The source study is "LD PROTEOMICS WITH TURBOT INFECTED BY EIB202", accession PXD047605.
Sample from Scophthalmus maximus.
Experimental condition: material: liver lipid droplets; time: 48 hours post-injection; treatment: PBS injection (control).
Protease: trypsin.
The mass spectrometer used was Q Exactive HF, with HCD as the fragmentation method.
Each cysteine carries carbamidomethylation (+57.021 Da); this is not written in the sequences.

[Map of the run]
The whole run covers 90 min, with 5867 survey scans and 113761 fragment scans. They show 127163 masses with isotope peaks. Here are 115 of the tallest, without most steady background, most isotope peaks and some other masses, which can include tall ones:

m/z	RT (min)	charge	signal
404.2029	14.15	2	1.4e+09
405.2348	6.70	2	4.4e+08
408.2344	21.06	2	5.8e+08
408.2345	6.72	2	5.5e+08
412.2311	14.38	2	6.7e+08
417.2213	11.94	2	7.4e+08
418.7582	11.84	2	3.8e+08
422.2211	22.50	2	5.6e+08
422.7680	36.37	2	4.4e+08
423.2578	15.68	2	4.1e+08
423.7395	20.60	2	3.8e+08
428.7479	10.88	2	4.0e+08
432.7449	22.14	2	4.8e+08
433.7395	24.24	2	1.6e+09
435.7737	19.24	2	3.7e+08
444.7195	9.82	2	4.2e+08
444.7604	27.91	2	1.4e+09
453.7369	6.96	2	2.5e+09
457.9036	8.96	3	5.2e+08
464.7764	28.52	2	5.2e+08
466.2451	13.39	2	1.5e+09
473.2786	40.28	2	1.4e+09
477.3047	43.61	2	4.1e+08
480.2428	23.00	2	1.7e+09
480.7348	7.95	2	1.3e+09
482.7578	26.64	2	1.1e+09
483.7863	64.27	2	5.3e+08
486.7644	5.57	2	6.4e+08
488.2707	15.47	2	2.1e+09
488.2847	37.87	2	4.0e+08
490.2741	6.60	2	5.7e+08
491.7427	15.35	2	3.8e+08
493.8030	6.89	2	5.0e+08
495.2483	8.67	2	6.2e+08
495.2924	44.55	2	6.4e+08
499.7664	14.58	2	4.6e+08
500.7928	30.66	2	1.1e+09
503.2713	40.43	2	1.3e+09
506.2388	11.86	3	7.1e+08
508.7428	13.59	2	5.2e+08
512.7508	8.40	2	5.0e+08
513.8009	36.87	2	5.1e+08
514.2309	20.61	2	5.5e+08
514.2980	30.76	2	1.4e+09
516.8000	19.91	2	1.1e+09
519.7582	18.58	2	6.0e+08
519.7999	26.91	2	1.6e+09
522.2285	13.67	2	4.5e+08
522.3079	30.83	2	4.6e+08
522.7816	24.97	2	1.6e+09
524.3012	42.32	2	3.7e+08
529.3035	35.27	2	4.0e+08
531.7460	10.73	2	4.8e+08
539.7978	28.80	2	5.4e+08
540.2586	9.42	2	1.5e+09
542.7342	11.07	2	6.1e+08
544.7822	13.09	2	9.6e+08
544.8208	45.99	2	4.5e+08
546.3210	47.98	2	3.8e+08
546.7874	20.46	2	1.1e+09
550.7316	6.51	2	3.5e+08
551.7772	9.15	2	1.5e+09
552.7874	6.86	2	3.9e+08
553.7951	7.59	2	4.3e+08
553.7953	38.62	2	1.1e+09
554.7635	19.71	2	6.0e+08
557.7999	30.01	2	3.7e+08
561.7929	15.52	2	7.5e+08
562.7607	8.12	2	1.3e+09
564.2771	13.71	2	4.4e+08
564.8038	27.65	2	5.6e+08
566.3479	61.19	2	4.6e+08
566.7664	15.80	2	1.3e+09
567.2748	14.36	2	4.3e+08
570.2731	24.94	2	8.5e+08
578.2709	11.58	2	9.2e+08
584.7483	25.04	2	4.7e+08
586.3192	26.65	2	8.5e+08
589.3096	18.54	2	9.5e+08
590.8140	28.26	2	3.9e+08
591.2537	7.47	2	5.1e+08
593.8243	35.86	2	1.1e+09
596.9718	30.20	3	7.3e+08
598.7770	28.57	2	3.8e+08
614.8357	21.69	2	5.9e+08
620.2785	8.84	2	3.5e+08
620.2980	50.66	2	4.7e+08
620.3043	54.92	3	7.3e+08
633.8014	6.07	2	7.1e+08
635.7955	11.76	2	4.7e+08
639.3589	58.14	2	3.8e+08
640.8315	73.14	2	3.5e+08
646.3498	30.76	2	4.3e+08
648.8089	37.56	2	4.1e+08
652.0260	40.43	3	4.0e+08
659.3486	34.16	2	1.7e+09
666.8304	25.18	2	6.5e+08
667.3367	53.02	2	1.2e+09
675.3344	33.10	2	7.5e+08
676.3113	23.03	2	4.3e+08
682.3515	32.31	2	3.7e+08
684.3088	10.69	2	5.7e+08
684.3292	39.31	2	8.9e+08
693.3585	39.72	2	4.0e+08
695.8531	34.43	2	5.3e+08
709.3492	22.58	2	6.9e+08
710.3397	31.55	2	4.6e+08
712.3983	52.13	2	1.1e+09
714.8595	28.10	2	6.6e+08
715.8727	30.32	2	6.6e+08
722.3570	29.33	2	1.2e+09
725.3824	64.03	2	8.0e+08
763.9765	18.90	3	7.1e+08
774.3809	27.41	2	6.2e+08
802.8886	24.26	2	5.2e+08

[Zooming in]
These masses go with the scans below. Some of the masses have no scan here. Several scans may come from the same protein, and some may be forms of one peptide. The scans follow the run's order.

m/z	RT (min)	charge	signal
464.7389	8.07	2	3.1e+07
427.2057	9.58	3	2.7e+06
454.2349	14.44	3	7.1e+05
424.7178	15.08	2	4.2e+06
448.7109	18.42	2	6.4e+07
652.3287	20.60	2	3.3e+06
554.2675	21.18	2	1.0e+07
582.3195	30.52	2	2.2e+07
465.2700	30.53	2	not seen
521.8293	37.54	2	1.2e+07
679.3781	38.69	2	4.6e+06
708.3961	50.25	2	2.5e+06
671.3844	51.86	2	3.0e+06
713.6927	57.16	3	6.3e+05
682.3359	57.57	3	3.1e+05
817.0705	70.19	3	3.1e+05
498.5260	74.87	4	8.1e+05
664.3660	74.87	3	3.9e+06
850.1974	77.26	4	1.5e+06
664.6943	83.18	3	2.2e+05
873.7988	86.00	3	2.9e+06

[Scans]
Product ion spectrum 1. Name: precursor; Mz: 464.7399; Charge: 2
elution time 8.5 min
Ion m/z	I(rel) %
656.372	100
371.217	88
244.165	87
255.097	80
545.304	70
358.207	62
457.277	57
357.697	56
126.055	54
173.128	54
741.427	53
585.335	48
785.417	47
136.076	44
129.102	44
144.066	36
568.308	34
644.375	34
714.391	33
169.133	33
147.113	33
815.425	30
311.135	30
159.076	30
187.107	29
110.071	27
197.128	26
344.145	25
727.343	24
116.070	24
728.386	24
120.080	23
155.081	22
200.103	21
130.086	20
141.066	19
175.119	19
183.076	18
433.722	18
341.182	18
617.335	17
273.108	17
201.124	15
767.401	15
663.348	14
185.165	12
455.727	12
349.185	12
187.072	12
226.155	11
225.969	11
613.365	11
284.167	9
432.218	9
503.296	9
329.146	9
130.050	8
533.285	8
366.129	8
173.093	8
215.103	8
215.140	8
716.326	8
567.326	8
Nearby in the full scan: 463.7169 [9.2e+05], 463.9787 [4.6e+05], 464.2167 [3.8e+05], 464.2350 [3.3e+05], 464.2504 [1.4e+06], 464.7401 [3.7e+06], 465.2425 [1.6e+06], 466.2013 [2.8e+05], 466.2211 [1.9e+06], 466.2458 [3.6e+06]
Assigned peaks: 656.372 -> y6, 244.165 -> y2, 255.097 -> b2-H2O, 358.207 -> y3, 457.277 -> y4, 585.335 -> y5, 785.417 -> y7, 129.102 -> y1-H2O, 144.066 -> b1, 568.308 -> y5-NH3, 147.113 -> y1, 311.135 -> int. EAQ-H2O, 344.145 -> b3, 116.070 -> a1, 130.086 -> y1-NH3, 341.182 -> y3-NH3, 273.108 -> b2, 767.401 -> y7-H2O, 226.155 -> y2-H2O, 329.146 -> int. EAQ
Possible sequences:
#1 (+42.01)-TEAQVNPK (0.99)

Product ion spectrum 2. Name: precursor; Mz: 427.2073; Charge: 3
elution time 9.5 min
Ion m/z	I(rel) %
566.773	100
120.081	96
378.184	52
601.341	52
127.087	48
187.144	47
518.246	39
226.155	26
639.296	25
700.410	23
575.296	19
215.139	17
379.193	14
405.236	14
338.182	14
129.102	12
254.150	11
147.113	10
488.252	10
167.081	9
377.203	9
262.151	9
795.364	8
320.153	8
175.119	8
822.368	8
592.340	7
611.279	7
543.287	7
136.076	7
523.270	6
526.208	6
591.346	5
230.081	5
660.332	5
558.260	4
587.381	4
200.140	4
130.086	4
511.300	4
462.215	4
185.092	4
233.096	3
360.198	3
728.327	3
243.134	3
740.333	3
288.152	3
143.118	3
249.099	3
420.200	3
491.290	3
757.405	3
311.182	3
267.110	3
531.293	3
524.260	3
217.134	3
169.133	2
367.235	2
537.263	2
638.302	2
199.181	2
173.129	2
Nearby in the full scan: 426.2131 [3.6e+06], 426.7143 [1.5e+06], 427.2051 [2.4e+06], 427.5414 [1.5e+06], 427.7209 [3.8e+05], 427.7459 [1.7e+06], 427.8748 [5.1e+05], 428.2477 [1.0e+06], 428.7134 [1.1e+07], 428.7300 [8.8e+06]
Assigned peaks: 566.773 -> y9(2+), 120.081 -> Imm-F, 378.184 -> y9(3+), 518.246 -> y8(2+), 338.182 -> y2, 175.119 -> y1, 822.368 -> y6, 136.076 -> Imm-Y, 558.260 -> y9-NH3(2+), 311.182 -> int. PGR, 217.134 -> a2
Possible sequences:
#1 FPGRPEEEYR (0.95)

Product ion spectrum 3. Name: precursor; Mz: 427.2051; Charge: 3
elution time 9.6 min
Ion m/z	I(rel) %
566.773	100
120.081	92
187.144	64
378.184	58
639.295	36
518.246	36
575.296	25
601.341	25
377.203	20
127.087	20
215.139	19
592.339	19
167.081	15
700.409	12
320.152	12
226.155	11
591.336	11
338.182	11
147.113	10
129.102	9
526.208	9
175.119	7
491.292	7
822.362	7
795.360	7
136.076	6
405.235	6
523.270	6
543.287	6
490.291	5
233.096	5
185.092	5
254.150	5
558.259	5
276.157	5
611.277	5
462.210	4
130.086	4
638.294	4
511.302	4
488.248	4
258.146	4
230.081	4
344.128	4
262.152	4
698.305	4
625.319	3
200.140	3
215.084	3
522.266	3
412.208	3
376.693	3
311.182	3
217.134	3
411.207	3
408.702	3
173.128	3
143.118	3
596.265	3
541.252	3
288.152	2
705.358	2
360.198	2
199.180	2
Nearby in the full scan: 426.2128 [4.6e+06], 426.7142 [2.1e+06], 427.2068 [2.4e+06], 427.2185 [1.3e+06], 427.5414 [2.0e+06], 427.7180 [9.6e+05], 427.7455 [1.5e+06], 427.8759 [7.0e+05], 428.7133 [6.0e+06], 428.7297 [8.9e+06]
The same precursor as scan 2 and at about the same time. The peaks in common include that scan's y1, y2, y6, y8(2+), y9(2+) and y9(3+).
Assigned peaks: 566.773 -> y9(2+), 120.081 -> Imm-F, 378.184 -> y9(3+), 518.246 -> y8(2+), 338.182 -> y2, 175.119 -> y1, 822.362 -> y6, 136.076 -> Imm-Y, 558.259 -> y9-NH3(2+), 311.182 -> int. PGR, 217.134 -> a2, 596.265 -> y4
Possible sequences:
#1 FPGRPEEEYR (0.95)

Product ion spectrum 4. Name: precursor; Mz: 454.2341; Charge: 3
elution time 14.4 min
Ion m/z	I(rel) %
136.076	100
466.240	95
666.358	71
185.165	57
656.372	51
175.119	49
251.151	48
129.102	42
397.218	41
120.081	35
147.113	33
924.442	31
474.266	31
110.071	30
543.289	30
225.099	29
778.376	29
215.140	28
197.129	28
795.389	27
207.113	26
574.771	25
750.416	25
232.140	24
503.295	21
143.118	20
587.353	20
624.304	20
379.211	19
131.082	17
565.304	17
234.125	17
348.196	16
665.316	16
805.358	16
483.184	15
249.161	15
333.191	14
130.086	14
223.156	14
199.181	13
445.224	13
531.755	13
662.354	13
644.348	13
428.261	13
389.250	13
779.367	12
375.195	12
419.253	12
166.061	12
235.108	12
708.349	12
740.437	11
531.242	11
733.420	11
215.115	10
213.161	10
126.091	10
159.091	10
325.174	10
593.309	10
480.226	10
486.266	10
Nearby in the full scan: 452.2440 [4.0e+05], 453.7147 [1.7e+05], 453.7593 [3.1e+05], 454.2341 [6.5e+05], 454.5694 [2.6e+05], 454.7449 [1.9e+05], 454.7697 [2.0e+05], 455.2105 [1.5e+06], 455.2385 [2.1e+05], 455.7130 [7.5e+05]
Assigned peaks: 466.240 -> y4, 666.358 -> y6, 185.165 -> a2, 175.119 -> y1, 120.081 -> Imm-F, 924.442 -> y8, 110.071 -> Imm-H, 778.376 -> b7-H2O, 574.771 -> y10(2+), 232.140 -> y2, 624.304 -> y11(2+), 379.211 -> y3, 565.304 -> y5, 483.184 -> int. SHEE, 215.115 -> y2-NH3, 213.161 -> b2
Possible sequences:
#1 LVSHEETVSFGR (0.99)

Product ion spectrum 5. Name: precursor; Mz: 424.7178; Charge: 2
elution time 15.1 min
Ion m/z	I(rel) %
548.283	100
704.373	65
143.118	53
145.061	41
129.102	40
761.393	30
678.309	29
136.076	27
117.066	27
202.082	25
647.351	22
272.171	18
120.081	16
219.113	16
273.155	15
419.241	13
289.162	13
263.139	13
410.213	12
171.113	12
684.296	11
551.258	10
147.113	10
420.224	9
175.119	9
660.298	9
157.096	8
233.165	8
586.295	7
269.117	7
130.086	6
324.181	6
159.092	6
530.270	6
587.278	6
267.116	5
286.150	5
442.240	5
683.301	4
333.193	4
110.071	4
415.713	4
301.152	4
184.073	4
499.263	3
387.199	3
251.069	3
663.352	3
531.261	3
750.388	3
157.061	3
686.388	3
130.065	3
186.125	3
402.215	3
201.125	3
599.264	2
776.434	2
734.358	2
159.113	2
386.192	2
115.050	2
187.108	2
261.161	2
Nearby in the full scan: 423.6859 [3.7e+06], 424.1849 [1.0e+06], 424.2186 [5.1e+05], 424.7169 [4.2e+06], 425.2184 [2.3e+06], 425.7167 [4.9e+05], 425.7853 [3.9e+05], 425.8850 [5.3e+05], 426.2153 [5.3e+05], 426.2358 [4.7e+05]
Assigned peaks: 704.373 -> y7, 145.061 -> b2, 761.393 -> y8, 117.066 -> a2, 202.082 -> b3, 647.351 -> y6, 420.224 -> y4, 175.119 -> y1, 324.181 -> y6(2+), 333.193 -> y3, 415.713 -> p-H2O(2+), 184.073 -> b3-H2O, 402.215 -> y4-H2O
Possible sequences:
#1 SGGNLSGTR (0.65)

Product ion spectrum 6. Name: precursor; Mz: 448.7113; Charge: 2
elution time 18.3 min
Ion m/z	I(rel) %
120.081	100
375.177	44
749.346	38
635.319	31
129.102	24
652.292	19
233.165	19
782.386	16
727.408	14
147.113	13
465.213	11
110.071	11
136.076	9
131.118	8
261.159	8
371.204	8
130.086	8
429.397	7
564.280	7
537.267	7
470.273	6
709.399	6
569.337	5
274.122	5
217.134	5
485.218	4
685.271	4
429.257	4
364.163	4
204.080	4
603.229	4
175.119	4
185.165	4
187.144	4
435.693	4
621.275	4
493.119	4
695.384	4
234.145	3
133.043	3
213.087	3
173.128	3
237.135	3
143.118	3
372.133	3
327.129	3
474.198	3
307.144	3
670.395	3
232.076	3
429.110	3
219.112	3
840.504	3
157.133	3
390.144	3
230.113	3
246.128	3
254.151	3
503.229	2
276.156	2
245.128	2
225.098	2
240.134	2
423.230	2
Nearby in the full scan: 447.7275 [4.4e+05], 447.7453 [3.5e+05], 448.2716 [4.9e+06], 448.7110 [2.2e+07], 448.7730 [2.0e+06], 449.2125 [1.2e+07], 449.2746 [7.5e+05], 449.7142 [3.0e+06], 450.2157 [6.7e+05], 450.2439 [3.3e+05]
Assigned peaks: 120.081 -> Imm-F, 375.177 -> y6(2+), 749.346 -> y6, 129.102 -> y1-H2O, 652.292 -> y5, 147.113 -> y1, 130.086 -> y1-NH3, 537.267 -> y4, 217.134 -> a2, 213.087 -> int. PD, 327.129 -> int. PDN, 474.198 -> b4, 276.156 -> y2, 245.128 -> b2
Possible sequences:
#1 FPDNFEK (0.95)
Probable second peptide in the scan: LCAGTIGTVVHSK, charge 3, m/z 448.24; its peaks: 234.145 -> y2, 274.122 -> b2, 371.204 -> y3, 470.273 -> y4, 503.229 -> b5, 569.337 -> y5, 727.408 -> y7

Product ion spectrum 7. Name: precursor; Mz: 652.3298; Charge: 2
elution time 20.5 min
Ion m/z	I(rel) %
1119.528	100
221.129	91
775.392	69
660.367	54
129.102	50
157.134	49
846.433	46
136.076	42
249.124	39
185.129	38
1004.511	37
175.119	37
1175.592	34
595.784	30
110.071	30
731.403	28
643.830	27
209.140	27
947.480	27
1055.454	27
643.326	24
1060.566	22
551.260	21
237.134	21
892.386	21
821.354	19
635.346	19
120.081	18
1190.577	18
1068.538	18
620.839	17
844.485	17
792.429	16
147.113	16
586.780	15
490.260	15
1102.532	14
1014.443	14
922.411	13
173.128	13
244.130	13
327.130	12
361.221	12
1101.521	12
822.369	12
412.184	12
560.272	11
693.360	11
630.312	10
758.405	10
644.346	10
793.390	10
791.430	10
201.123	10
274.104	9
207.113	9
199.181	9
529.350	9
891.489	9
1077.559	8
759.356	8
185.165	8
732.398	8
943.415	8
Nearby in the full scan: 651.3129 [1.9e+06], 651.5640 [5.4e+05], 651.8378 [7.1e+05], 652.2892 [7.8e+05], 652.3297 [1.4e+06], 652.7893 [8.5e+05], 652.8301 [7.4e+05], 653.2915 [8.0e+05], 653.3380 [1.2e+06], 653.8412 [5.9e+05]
Assigned peaks: 1119.528 -> y11, 775.392 -> y7, 660.367 -> y6, 157.134 -> a2, 846.433 -> y8, 185.129 -> b2, 1004.511 -> y10, 175.119 -> y1, 595.784 -> y12(2+), 643.830 -> p-H2O(2+) M+1, 947.480 -> y9, 643.326 -> p-H2O(2+), 551.260 -> y11-H2O(2+), 1190.577 -> y12, 586.780 -> y12-H2O(2+), 490.260 -> y4, 1102.532 -> y11-H2O M+1, 361.221 -> y3, 1101.521 -> y11-H2O, 560.272 -> y11(2+), 274.104 -> int. N(+0.98)GT
Possible sequences:
#1 LAN(+0.98)GTADGLESVR (0.99)

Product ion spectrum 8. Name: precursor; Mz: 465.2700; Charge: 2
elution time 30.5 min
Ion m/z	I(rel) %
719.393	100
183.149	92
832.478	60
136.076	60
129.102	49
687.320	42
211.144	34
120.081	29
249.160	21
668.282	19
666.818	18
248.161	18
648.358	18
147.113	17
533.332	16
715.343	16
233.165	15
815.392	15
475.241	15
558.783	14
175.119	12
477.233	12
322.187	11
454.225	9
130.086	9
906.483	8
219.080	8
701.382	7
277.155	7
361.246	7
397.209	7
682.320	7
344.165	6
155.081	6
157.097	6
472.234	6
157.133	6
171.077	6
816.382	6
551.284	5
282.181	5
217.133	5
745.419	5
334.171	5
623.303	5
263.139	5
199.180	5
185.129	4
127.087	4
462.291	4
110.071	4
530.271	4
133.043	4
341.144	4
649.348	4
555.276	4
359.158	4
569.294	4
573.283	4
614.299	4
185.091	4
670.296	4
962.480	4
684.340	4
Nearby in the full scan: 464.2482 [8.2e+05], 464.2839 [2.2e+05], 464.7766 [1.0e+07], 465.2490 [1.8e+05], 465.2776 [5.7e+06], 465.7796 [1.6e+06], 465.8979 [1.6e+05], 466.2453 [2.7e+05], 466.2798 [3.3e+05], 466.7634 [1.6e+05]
Assigned peaks: 719.393 -> y7, 183.149 -> a2, 832.478 -> y8, 129.102 -> y1-H2O, 211.144 -> b2, 248.161 -> y2, 648.358 -> y6, 147.113 -> y1, 533.332 -> y5, 130.086 -> y1-NH3, 701.382 -> y7-H2O, 361.246 -> y3, 397.209 -> b4, 157.133 -> int. LA-CO, 551.284 -> b6-H2O, 282.181 -> b3, 185.129 -> int. LA, 462.291 -> y4, 359.158 -> int. ADAT, 569.294 -> b6
Possible sequences:
#1 PLADATLTK (0.99)

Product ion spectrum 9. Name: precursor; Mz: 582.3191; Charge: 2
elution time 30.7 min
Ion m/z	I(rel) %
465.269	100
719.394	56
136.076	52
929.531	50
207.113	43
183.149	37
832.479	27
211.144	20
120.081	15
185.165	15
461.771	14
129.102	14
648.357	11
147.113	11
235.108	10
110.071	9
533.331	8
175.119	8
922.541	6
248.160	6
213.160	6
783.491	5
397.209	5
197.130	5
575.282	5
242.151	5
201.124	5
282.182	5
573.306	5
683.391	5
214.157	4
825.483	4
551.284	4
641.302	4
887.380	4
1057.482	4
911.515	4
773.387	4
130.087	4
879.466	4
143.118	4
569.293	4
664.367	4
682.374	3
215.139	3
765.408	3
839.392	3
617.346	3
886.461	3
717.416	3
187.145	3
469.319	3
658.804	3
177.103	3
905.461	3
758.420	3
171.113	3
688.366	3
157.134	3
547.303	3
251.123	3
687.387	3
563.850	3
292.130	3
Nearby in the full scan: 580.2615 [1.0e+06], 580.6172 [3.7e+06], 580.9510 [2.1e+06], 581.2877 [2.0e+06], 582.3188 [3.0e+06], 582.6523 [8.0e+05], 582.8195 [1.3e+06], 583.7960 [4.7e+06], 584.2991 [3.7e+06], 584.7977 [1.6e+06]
Relative to scan 8, this peptide measures about 234.10 Da heavier. Recurring here: that scan's y1, y2, y5, y6, y7 and y8.
Assigned peaks: 465.269 -> y9(2+), 719.394 -> y7, 136.076 -> Imm-Y, 929.531 -> y9, 207.113 -> a2, 183.149 -> int. PL-CO, 832.479 -> y8, 211.144 -> int. PL, 129.102 -> y1-H2O, 648.357 -> y6, 147.113 -> y1, 235.108 -> b2, 533.331 -> y5, 248.160 -> y2, 397.209 -> int. PLAD, 197.130 -> int. TL-H2O, 282.182 -> int. PLA, 911.515 -> y9-H2O, 130.087 -> y1-NH3, 569.293 -> int. PLADAT, 215.139 -> int. TL, 187.145 -> int. TL-CO
Possible sequences:
#1 AYPLADATLTK (0.99)

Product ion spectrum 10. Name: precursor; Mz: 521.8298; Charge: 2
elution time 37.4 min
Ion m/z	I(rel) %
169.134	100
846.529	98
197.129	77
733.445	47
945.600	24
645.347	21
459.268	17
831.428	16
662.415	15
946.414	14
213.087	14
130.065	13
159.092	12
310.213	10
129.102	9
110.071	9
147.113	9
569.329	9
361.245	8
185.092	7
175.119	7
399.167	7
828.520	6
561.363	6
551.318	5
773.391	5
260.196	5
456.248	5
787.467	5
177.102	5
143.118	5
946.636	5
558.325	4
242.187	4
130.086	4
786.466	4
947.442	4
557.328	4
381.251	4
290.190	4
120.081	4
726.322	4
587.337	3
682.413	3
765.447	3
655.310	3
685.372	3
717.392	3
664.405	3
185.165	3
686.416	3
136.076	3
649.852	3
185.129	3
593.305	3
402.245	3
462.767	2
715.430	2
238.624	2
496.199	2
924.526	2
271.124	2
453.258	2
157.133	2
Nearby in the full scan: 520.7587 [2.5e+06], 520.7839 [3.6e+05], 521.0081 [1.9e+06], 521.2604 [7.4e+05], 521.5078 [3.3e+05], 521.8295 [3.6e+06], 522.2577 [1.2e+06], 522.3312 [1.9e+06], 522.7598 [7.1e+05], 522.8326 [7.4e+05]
Assigned peaks: 169.134 -> a2, 846.529 -> y8, 197.129 -> b2, 733.445 -> y7, 945.600 -> y9, 662.415 -> y6, 310.213 -> b3, 129.102 -> y1-H2O, 147.113 -> y1, 569.329 -> b6, 361.245 -> y3, 828.520 -> y8-H2O, 561.363 -> y5, 551.318 -> b6-H2O, 260.196 -> y2, 242.187 -> y2-H2O, 130.086 -> y1-NH3, 381.251 -> b4, 682.413 -> b7, 765.447 -> b8-H2O, 664.405 -> b7-H2O, 185.129 -> int. IA, 715.430 -> y7-H2O, 157.133 -> int. IA-CO
Possible sequences:
#1 PVIATSLTIK (0.99)

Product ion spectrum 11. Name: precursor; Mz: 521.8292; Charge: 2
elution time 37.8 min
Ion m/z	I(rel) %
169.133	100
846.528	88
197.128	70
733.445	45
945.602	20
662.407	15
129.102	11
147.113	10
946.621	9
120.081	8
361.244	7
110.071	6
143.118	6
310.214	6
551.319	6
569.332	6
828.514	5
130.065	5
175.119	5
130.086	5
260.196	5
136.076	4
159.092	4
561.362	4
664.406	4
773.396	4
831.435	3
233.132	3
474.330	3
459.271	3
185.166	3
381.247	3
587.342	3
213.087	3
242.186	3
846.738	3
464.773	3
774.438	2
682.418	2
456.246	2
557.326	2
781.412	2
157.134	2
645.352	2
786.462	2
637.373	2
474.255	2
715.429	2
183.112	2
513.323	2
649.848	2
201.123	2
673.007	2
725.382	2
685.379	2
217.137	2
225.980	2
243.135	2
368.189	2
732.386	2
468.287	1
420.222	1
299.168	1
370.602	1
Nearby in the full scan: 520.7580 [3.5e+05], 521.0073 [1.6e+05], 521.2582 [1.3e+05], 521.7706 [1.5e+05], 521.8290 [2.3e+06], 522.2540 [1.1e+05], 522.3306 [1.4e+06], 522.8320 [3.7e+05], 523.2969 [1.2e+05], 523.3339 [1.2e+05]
Same precursor as scan 10 and at about the same time. The peaks in common include that scan's y1, y2, y3, y5, y6, y7, y8 and y9.
Assigned peaks: 169.133 -> a2, 846.528 -> y8, 197.128 -> b2, 733.445 -> y7, 945.602 -> y9, 662.407 -> y6, 129.102 -> y1-H2O, 147.113 -> y1, 361.244 -> y3, 310.214 -> b3, 551.319 -> b6-H2O, 569.332 -> b6, 828.514 -> y8-H2O, 130.086 -> y1-NH3, 260.196 -> y2, 561.362 -> y5, 664.406 -> b7-H2O, 474.330 -> y4, 381.247 -> b4, 242.186 -> y2-H2O, 682.418 -> b7, 715.429 -> y7-H2O, 183.112 -> int. SL-H2O, 513.323 -> p-NH3(2+), 201.123 -> int. SL
Possible sequences:
#1 PVIATSLTIK (0.99)

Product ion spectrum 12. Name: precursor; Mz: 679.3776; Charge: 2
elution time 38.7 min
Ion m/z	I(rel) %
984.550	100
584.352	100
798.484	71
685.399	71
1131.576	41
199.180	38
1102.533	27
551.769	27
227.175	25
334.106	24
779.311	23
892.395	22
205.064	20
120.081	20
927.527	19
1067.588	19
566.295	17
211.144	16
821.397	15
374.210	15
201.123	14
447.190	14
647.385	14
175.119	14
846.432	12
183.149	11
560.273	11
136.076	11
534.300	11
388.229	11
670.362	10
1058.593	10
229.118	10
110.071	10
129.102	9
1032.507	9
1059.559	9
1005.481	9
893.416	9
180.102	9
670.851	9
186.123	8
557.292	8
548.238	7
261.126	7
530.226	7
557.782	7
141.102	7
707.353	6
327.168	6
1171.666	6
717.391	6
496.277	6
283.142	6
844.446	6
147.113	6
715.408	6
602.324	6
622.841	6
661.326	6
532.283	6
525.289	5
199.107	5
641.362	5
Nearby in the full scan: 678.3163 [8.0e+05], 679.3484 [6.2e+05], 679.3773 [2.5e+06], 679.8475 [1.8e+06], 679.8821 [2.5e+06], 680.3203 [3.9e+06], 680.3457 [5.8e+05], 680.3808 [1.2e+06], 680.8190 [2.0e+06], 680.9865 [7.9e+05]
Assigned peaks: 984.550 -> y10, 584.352 -> y6, 798.484 -> y8, 685.399 -> y7, 1131.576 -> y11, 199.180 -> a2, 227.175 -> b2, 334.106 -> int. M(+15.99)GE, 205.064 -> int. M(+15.99)G, 927.527 -> y9, 1067.588 -> y11-CH4SO, 566.295 -> y11(2+), 374.210 -> b3, 447.190 -> int. LM(+15.99)GE, 175.119 -> y1, 560.273 -> b5, 534.300 -> y11-CH4SO(2+), 388.229 -> y4, 557.292 -> y11-H2O(2+), 261.126 -> int. LM(+15.99), 557.782 -> y11-NH3(2+), 496.277 -> b5-CH4SO, 622.841 -> y12(2+), 532.283 -> a5, 199.107 -> int. TP
Possible sequences:
#1 LLM(+15.99)GELTPVGGVR (0.99)

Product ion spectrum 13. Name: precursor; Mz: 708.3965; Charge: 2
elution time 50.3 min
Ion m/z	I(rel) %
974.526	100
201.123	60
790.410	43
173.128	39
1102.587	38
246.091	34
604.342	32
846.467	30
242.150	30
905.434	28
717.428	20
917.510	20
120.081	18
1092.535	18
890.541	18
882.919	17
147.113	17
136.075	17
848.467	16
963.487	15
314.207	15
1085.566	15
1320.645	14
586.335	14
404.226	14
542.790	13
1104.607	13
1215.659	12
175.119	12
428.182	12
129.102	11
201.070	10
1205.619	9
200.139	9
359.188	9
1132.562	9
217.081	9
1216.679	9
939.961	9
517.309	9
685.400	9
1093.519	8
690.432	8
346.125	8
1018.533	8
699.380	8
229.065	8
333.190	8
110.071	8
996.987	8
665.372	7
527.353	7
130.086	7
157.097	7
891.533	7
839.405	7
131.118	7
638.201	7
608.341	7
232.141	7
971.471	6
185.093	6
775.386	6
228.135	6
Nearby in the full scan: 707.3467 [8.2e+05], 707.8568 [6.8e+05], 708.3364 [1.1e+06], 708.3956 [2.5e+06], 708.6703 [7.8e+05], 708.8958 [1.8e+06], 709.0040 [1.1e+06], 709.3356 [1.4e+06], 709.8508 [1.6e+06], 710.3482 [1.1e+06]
Assigned peaks: 974.526 -> y10, 201.123 -> b2, 173.128 -> a2, 1102.587 -> y11, 604.342 -> y6, 846.467 -> y8, 242.150 -> int. LQ, 717.428 -> y7, 917.510 -> y9, 314.207 -> b3, 1085.566 -> y11-NH3, 586.335 -> y6-H2O, 404.226 -> y4, 542.790 -> y11-H2O(2+), 1215.659 -> y12, 175.119 -> y1, 517.309 -> y5, 333.190 -> y3, 608.341 -> y12(2+), 232.141 -> y2
Possible sequences:
#1 SLLQGAELSLATGR (0.99)
Probable second peptide in the scan: MNLSEEVDLEDYVARPDK, charge 3, m/z 708.34; its peaks: 147.113 -> y1, 246.091 -> b2, 685.400 -> y6, 848.467 -> y7, 963.487 -> y8, 1092.535 -> y9, 1205.619 -> y10, 1320.645 -> y11

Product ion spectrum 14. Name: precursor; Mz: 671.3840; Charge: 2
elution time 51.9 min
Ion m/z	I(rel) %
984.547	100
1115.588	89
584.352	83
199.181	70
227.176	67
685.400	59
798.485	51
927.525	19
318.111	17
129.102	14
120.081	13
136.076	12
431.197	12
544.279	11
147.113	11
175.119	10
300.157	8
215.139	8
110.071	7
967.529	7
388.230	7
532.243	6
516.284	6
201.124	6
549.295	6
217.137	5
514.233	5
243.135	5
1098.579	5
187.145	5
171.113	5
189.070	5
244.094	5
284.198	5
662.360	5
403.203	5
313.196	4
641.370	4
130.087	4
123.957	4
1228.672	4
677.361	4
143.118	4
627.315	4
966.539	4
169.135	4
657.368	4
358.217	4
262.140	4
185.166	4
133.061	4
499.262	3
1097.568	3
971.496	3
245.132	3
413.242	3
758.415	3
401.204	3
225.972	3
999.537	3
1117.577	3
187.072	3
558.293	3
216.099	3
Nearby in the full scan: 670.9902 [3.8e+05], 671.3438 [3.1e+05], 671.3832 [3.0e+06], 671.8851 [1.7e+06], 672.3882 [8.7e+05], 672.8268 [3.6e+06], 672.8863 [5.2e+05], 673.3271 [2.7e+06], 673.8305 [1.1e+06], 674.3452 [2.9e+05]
Relative to scan 12, this peptide measures about 15.99 Da lighter. Recurring here: that scan's b2, y1, y4, y6, y7, y8, y9 and y10. Shifted by that mass, divided by the ion's charge: scan 12's b3 to 358.217, b5 to 544.279, y11 to 1115.588, y11(2+) to 558.293.
Assigned peaks: 984.547 -> y10, 1115.588 -> y11, 584.352 -> y6, 199.181 -> a2, 227.176 -> b2, 685.400 -> y7, 798.485 -> y8, 927.525 -> y9, 318.111 -> int. MGE, 431.197 -> int. LMGE, 544.279 -> b5, 175.119 -> y1, 300.157 -> int. GEL, 215.139 -> int. LT, 967.529 -> y10-NH3, 388.230 -> y4, 516.284 -> a5, 549.295 -> y11-H2O(2+), 217.137 -> int. LM-CO, 243.135 -> int. EL, 187.145 -> int. LT-CO, 189.070 -> int. MG, 313.196 -> y3-H2O, 1228.672 -> y12, 966.539 -> y10-H2O, 657.368 -> b6, 358.217 -> b3, 1097.568 -> y11-H2O, 245.132 -> int. LM, 758.415 -> b7, 401.204 -> int. GELT, 187.072 -> int. GE, 558.293 -> y11(2+)
Possible sequences:
#1 LLMGELTPVGGVR (0.99)

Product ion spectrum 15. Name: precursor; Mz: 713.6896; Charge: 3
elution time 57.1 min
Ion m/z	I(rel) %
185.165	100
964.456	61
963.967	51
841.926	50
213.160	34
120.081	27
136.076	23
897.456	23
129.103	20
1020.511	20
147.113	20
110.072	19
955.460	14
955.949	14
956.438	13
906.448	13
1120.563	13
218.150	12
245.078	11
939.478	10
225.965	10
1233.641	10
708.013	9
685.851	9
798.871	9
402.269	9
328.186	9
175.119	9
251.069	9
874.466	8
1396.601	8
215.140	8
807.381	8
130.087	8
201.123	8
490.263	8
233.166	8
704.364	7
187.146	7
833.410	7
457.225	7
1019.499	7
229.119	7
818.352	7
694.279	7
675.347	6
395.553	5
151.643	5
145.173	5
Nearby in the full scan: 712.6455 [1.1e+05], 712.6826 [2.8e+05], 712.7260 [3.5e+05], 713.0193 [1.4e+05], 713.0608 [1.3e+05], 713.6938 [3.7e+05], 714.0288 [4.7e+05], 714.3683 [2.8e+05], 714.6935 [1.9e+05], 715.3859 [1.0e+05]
Assigned peaks: 185.165 -> a2, 963.967 -> y17(2+), 841.926 -> y15(2+), 213.160 -> b2, 897.456 -> y16-H2O(2+), 129.103 -> y1-H2O, 1020.511 -> y18(2+), 147.113 -> y1, 110.072 -> Imm-H, 955.460 -> y17-NH3(2+), 906.448 -> b8, 1120.563 -> y10, 218.150 -> y2, 245.078 -> int. DE, 1233.641 -> y11, 708.013 -> p-NH3(3+), 685.851 -> y12(2+), 402.269 -> y4, 328.186 -> b3, 215.140 -> int. TI, 130.087 -> y1-NH3, 201.123 -> y2-NH3, 187.146 -> int. TI-CO, 833.410 -> y15-NH3(2+), 457.225 -> b4, 1019.499 -> b9, 229.119 -> int. LD
Possible sequences:
#1 VLDEPTNHLDMETIEALAK (0.99)

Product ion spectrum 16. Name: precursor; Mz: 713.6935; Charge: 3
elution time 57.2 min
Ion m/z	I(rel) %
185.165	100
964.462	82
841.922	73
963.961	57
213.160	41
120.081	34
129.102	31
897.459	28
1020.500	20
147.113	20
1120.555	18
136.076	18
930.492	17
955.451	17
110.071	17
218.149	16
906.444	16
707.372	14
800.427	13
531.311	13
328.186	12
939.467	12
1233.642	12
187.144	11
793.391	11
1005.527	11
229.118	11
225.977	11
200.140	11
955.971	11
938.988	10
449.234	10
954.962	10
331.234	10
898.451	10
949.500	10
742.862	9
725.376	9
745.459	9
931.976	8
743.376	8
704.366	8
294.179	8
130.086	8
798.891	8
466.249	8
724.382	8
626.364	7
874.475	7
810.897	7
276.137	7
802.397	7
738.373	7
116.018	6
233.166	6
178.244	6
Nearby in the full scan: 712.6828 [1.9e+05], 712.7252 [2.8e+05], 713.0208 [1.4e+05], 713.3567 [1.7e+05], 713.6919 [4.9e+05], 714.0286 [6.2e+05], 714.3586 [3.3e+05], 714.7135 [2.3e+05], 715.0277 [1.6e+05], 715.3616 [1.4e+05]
Same precursor as scan 15 and at about the same time. Recurring here: scan 15's b8, y1, y2, y10, y11, y15(2+), y17(2+) and y18(2+).
Assigned peaks: 185.165 -> a2, 964.462 -> y17(2+) M+1, 841.922 -> y15(2+), 963.961 -> y17(2+), 213.160 -> b2, 129.102 -> y1-H2O, 1020.500 -> y18(2+), 147.113 -> y1, 1120.555 -> y10, 955.451 -> y17-NH3(2+), 110.071 -> Imm-H, 218.149 -> y2, 906.444 -> b8, 531.311 -> y5, 328.186 -> b3, 1233.642 -> y11, 793.391 -> y14(2+), 1005.527 -> y9, 229.118 -> int. LD, 200.140 -> y2-H2O, 954.962 -> y17-H2O(2+), 331.234 -> y3, 742.862 -> y13(2+), 745.459 -> y7, 130.086 -> y1-NH3, 874.475 -> y8
Possible sequences:
#1 VLDEPTNHLDMETIEALAK (0.99)

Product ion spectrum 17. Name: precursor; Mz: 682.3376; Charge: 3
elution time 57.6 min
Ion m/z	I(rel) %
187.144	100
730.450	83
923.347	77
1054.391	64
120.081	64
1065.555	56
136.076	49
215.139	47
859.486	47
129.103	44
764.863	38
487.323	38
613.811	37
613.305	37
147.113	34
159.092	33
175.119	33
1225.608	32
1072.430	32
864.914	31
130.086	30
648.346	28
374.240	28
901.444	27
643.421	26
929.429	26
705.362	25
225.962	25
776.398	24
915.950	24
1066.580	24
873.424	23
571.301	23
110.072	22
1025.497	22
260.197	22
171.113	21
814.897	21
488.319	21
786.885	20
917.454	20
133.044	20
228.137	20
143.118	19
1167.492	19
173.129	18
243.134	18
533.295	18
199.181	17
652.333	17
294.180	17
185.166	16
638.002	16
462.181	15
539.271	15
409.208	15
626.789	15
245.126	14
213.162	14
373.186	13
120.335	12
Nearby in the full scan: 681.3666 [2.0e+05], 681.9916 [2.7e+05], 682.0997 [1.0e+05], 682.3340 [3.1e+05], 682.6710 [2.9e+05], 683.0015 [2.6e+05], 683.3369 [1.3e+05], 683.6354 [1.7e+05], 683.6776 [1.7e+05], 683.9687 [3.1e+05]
Assigned peaks: 187.144 -> a2, 1065.555 -> y9, 136.076 -> Imm-Y, 215.139 -> b2, 613.811 -> y10(2+) M+1, 613.305 -> y10(2+), 175.119 -> y1, 1225.608 -> y10, 705.362 -> y12(2+), 915.950 -> y15(2+), 110.072 -> Imm-H, 786.885 -> y13(2+), 133.044 -> Imm-C(cam), 533.295 -> y9(2+), 245.126 -> y2-NH3
Possible sequences:
#1 TLEEYAICPDLHIDLSR (0.90)

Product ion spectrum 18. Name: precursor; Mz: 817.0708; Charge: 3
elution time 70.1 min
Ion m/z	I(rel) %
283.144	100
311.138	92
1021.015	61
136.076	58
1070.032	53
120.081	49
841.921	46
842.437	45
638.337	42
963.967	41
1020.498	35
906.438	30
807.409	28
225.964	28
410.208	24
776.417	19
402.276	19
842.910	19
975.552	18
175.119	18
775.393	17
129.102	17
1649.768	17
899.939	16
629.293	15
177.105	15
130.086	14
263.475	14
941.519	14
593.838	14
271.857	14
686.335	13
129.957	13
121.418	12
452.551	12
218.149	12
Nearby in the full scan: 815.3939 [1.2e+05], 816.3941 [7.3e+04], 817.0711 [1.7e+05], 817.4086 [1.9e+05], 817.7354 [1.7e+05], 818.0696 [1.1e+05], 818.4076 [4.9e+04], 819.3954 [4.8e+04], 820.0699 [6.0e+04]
Relative to scan 16, the neutral mass is about 310.13 Da heavier. Shared peaks include scan 16's y2, y15(2+) and y18(2+).
Assigned peaks: 283.144 -> a2, 311.138 -> b2, 136.076 -> Imm-Y, 1070.032 -> y19(2+), 120.081 -> Imm-F, 841.921 -> y15(2+), 1020.498 -> y18(2+), 906.438 -> y16(2+), 410.208 -> b3, 129.102 -> y1-H2O, 130.086 -> y1-NH3, 218.149 -> y2
Possible sequences:
#1 FYVLDEPTNHLDMETIEALAK (0.90)

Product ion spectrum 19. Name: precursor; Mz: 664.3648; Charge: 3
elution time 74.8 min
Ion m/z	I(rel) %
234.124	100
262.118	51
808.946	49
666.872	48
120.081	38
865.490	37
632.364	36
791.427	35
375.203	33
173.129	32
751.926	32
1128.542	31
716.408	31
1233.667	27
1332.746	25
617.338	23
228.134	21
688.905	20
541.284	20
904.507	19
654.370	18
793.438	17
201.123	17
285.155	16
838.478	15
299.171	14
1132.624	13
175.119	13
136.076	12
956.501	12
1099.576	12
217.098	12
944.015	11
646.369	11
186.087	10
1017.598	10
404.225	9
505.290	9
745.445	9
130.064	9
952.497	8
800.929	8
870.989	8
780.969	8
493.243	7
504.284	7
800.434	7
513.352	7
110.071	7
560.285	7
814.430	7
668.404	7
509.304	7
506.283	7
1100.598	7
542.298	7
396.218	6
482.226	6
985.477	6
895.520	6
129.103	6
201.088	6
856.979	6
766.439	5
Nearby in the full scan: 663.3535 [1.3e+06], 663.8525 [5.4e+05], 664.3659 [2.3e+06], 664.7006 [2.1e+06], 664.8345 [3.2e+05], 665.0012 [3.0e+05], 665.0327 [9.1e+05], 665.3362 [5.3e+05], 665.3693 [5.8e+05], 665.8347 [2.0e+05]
Assigned peaks: 234.124 -> a2, 262.118 -> b2, 808.946 -> y14(2+), 666.872 -> y11(2+), 120.081 -> Imm-F, 865.490 -> y15(2+), 791.427 -> y6, 375.203 -> b3, 173.129 -> int. VT-CO, 751.926 -> y13(2+), 716.408 -> y12(2+), 1233.667 -> y10, 1332.746 -> y11, 617.338 -> y10(2+), 228.134 -> int. LN, 541.284 -> y4, 904.507 -> y7, 654.370 -> y5, 201.123 -> int. VT, 285.155 -> int. NAV, 299.171 -> int. LNA, 1132.624 -> y9, 175.119 -> y1, 186.087 -> int. NA, 1017.598 -> y8, 404.225 -> y3, 800.929 -> y14-NH3(2+) M+1, 800.434 -> y14-NH3(2+), 110.071 -> Imm-H, 560.285 -> b5, 509.304 -> y8(2+), 396.218 -> y6(2+), 856.979 -> y15-NH3(2+)
Possible sequences:
#1 NFLNAVVTDIIHLHTQR (0.99)

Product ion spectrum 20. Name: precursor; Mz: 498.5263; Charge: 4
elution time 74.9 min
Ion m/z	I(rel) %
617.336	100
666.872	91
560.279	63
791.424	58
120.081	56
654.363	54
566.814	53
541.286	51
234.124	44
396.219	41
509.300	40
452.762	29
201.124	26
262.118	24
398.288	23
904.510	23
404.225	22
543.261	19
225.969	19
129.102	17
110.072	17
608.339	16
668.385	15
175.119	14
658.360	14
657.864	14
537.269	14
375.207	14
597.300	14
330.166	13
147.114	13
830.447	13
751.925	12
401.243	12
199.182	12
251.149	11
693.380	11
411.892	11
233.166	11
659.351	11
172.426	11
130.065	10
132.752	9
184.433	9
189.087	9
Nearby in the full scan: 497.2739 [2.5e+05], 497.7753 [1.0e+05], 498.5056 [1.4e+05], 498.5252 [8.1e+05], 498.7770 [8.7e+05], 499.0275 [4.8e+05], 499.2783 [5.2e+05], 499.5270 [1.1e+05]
The same neutral mass as scan 19, at another charge and at about the same time. The peaks in common include scan 19's y5, y6, y6(2+), y7, y8(2+), y10(2+), y11(2+) and y13(2+).
Assigned peaks: 617.336 -> y10(2+), 666.872 -> y11(2+), 560.279 -> b5, 791.424 -> y6, 120.081 -> Imm-F, 654.363 -> y5, 566.814 -> y9(2+), 541.286 -> y4, 234.124 -> a2, 396.219 -> y6(2+), 509.300 -> y8(2+), 452.762 -> y7(2+), 201.124 -> int. VT, 262.118 -> b2, 904.510 -> y7, 404.225 -> y3, 543.261 -> b5-NH3, 110.072 -> Imm-H, 608.339 -> y10-H2O(2+), 175.119 -> y1, 658.360 -> y11-NH3(2+), 657.864 -> y11-H2O(2+), 375.207 -> b3, 330.166 -> int. TDI, 751.925 -> y13(2+), 251.149 -> int. IH, 411.892 -> y10(3+), 659.351 -> b6
Possible sequences:
#1 NFLNAVVTDIIHLHTQR (0.99)

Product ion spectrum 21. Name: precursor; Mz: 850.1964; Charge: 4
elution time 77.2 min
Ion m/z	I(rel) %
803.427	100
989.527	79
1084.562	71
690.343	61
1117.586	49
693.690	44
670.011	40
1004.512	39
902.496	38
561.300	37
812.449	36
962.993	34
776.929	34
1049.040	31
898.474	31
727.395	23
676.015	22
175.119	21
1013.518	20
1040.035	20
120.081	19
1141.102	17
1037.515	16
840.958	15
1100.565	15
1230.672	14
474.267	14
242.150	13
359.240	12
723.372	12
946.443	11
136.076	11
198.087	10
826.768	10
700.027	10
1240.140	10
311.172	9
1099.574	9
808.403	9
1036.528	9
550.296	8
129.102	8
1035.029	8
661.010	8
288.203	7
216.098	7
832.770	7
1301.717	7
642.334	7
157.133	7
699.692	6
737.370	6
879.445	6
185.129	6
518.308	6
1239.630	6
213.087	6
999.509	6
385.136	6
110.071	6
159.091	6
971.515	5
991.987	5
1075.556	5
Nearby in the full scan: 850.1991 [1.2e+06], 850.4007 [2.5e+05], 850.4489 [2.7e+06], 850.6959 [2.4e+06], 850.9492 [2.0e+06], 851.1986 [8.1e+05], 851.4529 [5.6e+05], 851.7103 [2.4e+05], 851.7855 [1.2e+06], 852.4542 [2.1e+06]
Assigned peaks: 803.427 -> y7, 989.527 -> y9, 1084.562 -> b21(2+), 690.343 -> y6, 1117.586 -> y10, 1004.512 -> b19-H2O(2+), 902.496 -> y8, 561.300 -> y5, 812.449 -> b15(2+), 962.993 -> b18(2+), 776.929 -> b14(2+), 1049.040 -> b20(2+), 898.474 -> b17(2+), 727.395 -> b13(2+), 676.015 -> b19(3+), 175.119 -> y1, 1013.518 -> b19(2+), 1040.035 -> b20-H2O(2+), 1141.102 -> b22(2+), 1037.515 -> y20(2+), 840.958 -> b16(2+), 1100.565 -> y10-NH3, 1230.672 -> y11, 474.267 -> y4, 242.150 -> int. LQ, 359.240 -> y3, 723.372 -> b21(3+), 198.087 -> int. QS-H2O, 700.027 -> b20(3+) M+1, 1240.140 -> b24-NH3(2+), 1099.574 -> y10-H2O, 550.296 -> y10-H2O(2+), 288.203 -> y2, 216.098 -> int. QS, 832.770 -> b24(3+), 1301.717 -> y12, 642.334 -> b18(3+), 157.133 -> int. AL-CO, 699.692 -> b20(3+), 185.129 -> int. AL, 518.308 -> b5, 1239.630 -> b24-H2O(2+), 110.071 -> Imm-H, 971.515 -> y9-H2O, 1075.556 -> b21-H2O(2+)
Possible sequences:
#1 VPAHISILHVEQEVAGDETAALQSVLESDALR (0.99)

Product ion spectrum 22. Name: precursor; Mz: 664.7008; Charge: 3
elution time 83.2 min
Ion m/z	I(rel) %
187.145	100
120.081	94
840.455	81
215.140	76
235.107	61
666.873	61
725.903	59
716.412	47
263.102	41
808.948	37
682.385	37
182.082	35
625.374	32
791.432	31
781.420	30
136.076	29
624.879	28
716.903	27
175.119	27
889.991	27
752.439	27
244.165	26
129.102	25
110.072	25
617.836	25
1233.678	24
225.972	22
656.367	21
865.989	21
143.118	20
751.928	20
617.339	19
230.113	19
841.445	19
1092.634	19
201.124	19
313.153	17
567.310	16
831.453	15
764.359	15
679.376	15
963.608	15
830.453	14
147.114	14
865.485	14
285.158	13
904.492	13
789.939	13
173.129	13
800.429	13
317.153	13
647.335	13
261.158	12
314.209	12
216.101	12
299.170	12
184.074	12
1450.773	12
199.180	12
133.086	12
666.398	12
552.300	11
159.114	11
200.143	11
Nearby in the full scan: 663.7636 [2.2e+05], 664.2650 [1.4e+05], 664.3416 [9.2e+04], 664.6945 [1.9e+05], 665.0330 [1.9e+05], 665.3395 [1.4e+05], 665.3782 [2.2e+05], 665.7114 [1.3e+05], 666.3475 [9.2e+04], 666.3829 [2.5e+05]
Assigned peaks: 120.081 -> Imm-F, 666.873 -> y11(2+), 725.903 -> b13(2+), 716.412 -> y12(2+), 808.948 -> y14(2+), 791.432 -> y6, 716.903 -> b13-H2O(2+), 175.119 -> y1, 110.072 -> Imm-H, 617.836 -> y10(2+) M+1, 1233.678 -> y10, 865.989 -> y15(2+) M+1, 751.928 -> y13(2+), 617.339 -> y10(2+), 841.445 -> b8-H2O, 865.485 -> y15(2+), 285.158 -> int. NAV, 800.429 -> y14-NH3(2+), 299.170 -> int. LNA
Possible sequences:
#1 NFLNAVVTDIIHLHTQR as its M+1 isotope (0.70)
#2 N(+0.98)FLNAVVTDIIHLHTQR (0.30)
Either deamidation, or the instrument picked a heavier isotope.

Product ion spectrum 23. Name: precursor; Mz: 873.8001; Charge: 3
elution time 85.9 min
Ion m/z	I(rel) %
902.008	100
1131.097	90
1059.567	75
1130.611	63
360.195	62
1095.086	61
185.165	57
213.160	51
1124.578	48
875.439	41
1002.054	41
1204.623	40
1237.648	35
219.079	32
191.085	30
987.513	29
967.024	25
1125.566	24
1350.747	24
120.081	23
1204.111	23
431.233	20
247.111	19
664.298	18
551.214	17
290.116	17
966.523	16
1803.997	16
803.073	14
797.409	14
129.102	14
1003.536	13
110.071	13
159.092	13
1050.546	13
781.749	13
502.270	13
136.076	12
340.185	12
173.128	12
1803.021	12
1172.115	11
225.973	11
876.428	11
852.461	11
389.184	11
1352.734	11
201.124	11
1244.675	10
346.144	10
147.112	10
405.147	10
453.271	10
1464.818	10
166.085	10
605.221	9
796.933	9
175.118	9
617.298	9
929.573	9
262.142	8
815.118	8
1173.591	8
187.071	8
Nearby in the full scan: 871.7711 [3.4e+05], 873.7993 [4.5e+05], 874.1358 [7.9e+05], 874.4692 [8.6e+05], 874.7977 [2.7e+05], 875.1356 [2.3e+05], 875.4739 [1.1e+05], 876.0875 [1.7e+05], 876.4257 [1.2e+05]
Assigned peaks: 902.008 -> y15(2+), 1059.567 -> y18(2+), 1130.611 -> y20(2+), 360.195 -> b3, 1095.086 -> y19(2+), 185.165 -> a2, 213.160 -> b2, 1124.578 -> y9, 1002.054 -> y17(2+), 1204.623 -> y21(2+) M+1, 1237.648 -> y10, 219.079 -> int. M(+15.99)A, 191.085 -> int. M(+15.99)A-CO, 987.513 -> y8, 967.024 -> y16(2+) M+1, 1350.747 -> y11, 1204.111 -> y21(2+), 431.233 -> b4, 247.111 -> int. VM(+15.99), 664.298 -> y5, 551.214 -> y4, 290.116 -> int. M(+15.99)AA, 966.523 -> y16(2+), 129.102 -> y1-H2O, 110.071 -> Imm-H, 1050.546 -> y18-H2O(2+), 502.270 -> b5, 340.185 -> int. EPL, 1803.021 -> y15, 1172.115 -> y21-CH4SO(2+), 852.461 -> p-CH4SO(3+), 389.184 -> int. VM(+15.99)AA, 147.112 -> y1, 405.147 -> int. M(+15.99)AAD, 453.271 -> int. PLEI, 796.933 -> y13(2+), 617.298 -> b6, 262.142 -> y2, 187.071 -> int. AD
Possible sequences:
#1 IVM(+15.99)AADAEPLEIILHLPLLCEDK (0.99)

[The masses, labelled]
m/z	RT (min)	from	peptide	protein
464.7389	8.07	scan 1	(+42.01)-TEAQVNPK	snu13b
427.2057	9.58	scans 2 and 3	FPGRPEEEYR	abcf3
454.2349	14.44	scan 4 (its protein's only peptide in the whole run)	LVSHEETVSFGR	hbp1 (rests on one peptide)
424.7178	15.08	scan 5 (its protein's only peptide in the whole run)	SGGNLSGTR (uncertain)	Uncharacterized protein (A0A6A4RUU0), if the peptide is right (rests on one peptide)
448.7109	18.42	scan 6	FPDNFEK	abcf3
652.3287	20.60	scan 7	LAN(+0.98)GTADGLESVR	abcf3
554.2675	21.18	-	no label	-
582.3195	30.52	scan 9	AYPLADATLTK	snu13b
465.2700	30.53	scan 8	PLADATLTK	snu13b
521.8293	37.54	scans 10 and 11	PVIATSLTIK	snu13b
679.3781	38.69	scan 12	LLM(+15.99)GELTPVGGVR	abcf3
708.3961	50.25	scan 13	SLLQGAELSLATGR	abcf3
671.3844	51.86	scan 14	LLMGELTPVGGVR	abcf3
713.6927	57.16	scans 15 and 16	VLDEPTNHLDMETIEALAK	abcf3
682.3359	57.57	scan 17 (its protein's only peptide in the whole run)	TLEEYAICPDLHIDLSR	pgm5 (rests on one peptide)
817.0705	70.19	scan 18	FYVLDEPTNHLDMETIEALAK	abcf3
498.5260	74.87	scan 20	NFLNAVVTDIIHLHTQR	abcf3
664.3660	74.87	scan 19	NFLNAVVTDIIHLHTQR	abcf3
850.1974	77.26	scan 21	VPAHISILHVEQEVAGDETAALQSVLESDALR	abcf3
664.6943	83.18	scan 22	NFLNAVVTDIIHLHTQR as its M+1 isotope (uncertain)	abcf3
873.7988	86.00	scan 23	IVM(+15.99)AADAEPLEIILHLPLLCEDK	snu13b

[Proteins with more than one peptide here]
- Scans 1, 8, 9, 10, 11 and 23: 5 peptides of NHP2-like protein 1 (snu13b, A0A8D3DME2). These scans cover residues 6-24, 58-80 and 102-111 of its 132 residues.
- Scans 2, 3, 6, 7, 12, 13, 14, 15, 16, 18, 19, 20, 21 and 22: 9 peptides of ATP-binding cassette sub-family F member 3 (abcf3, A0A8D2ZWP2). These scans cover residues 218-231, 257-288, 302-314, 412-428, 507-513, 564-576, 609-618 and 658-678 of its 736 residues.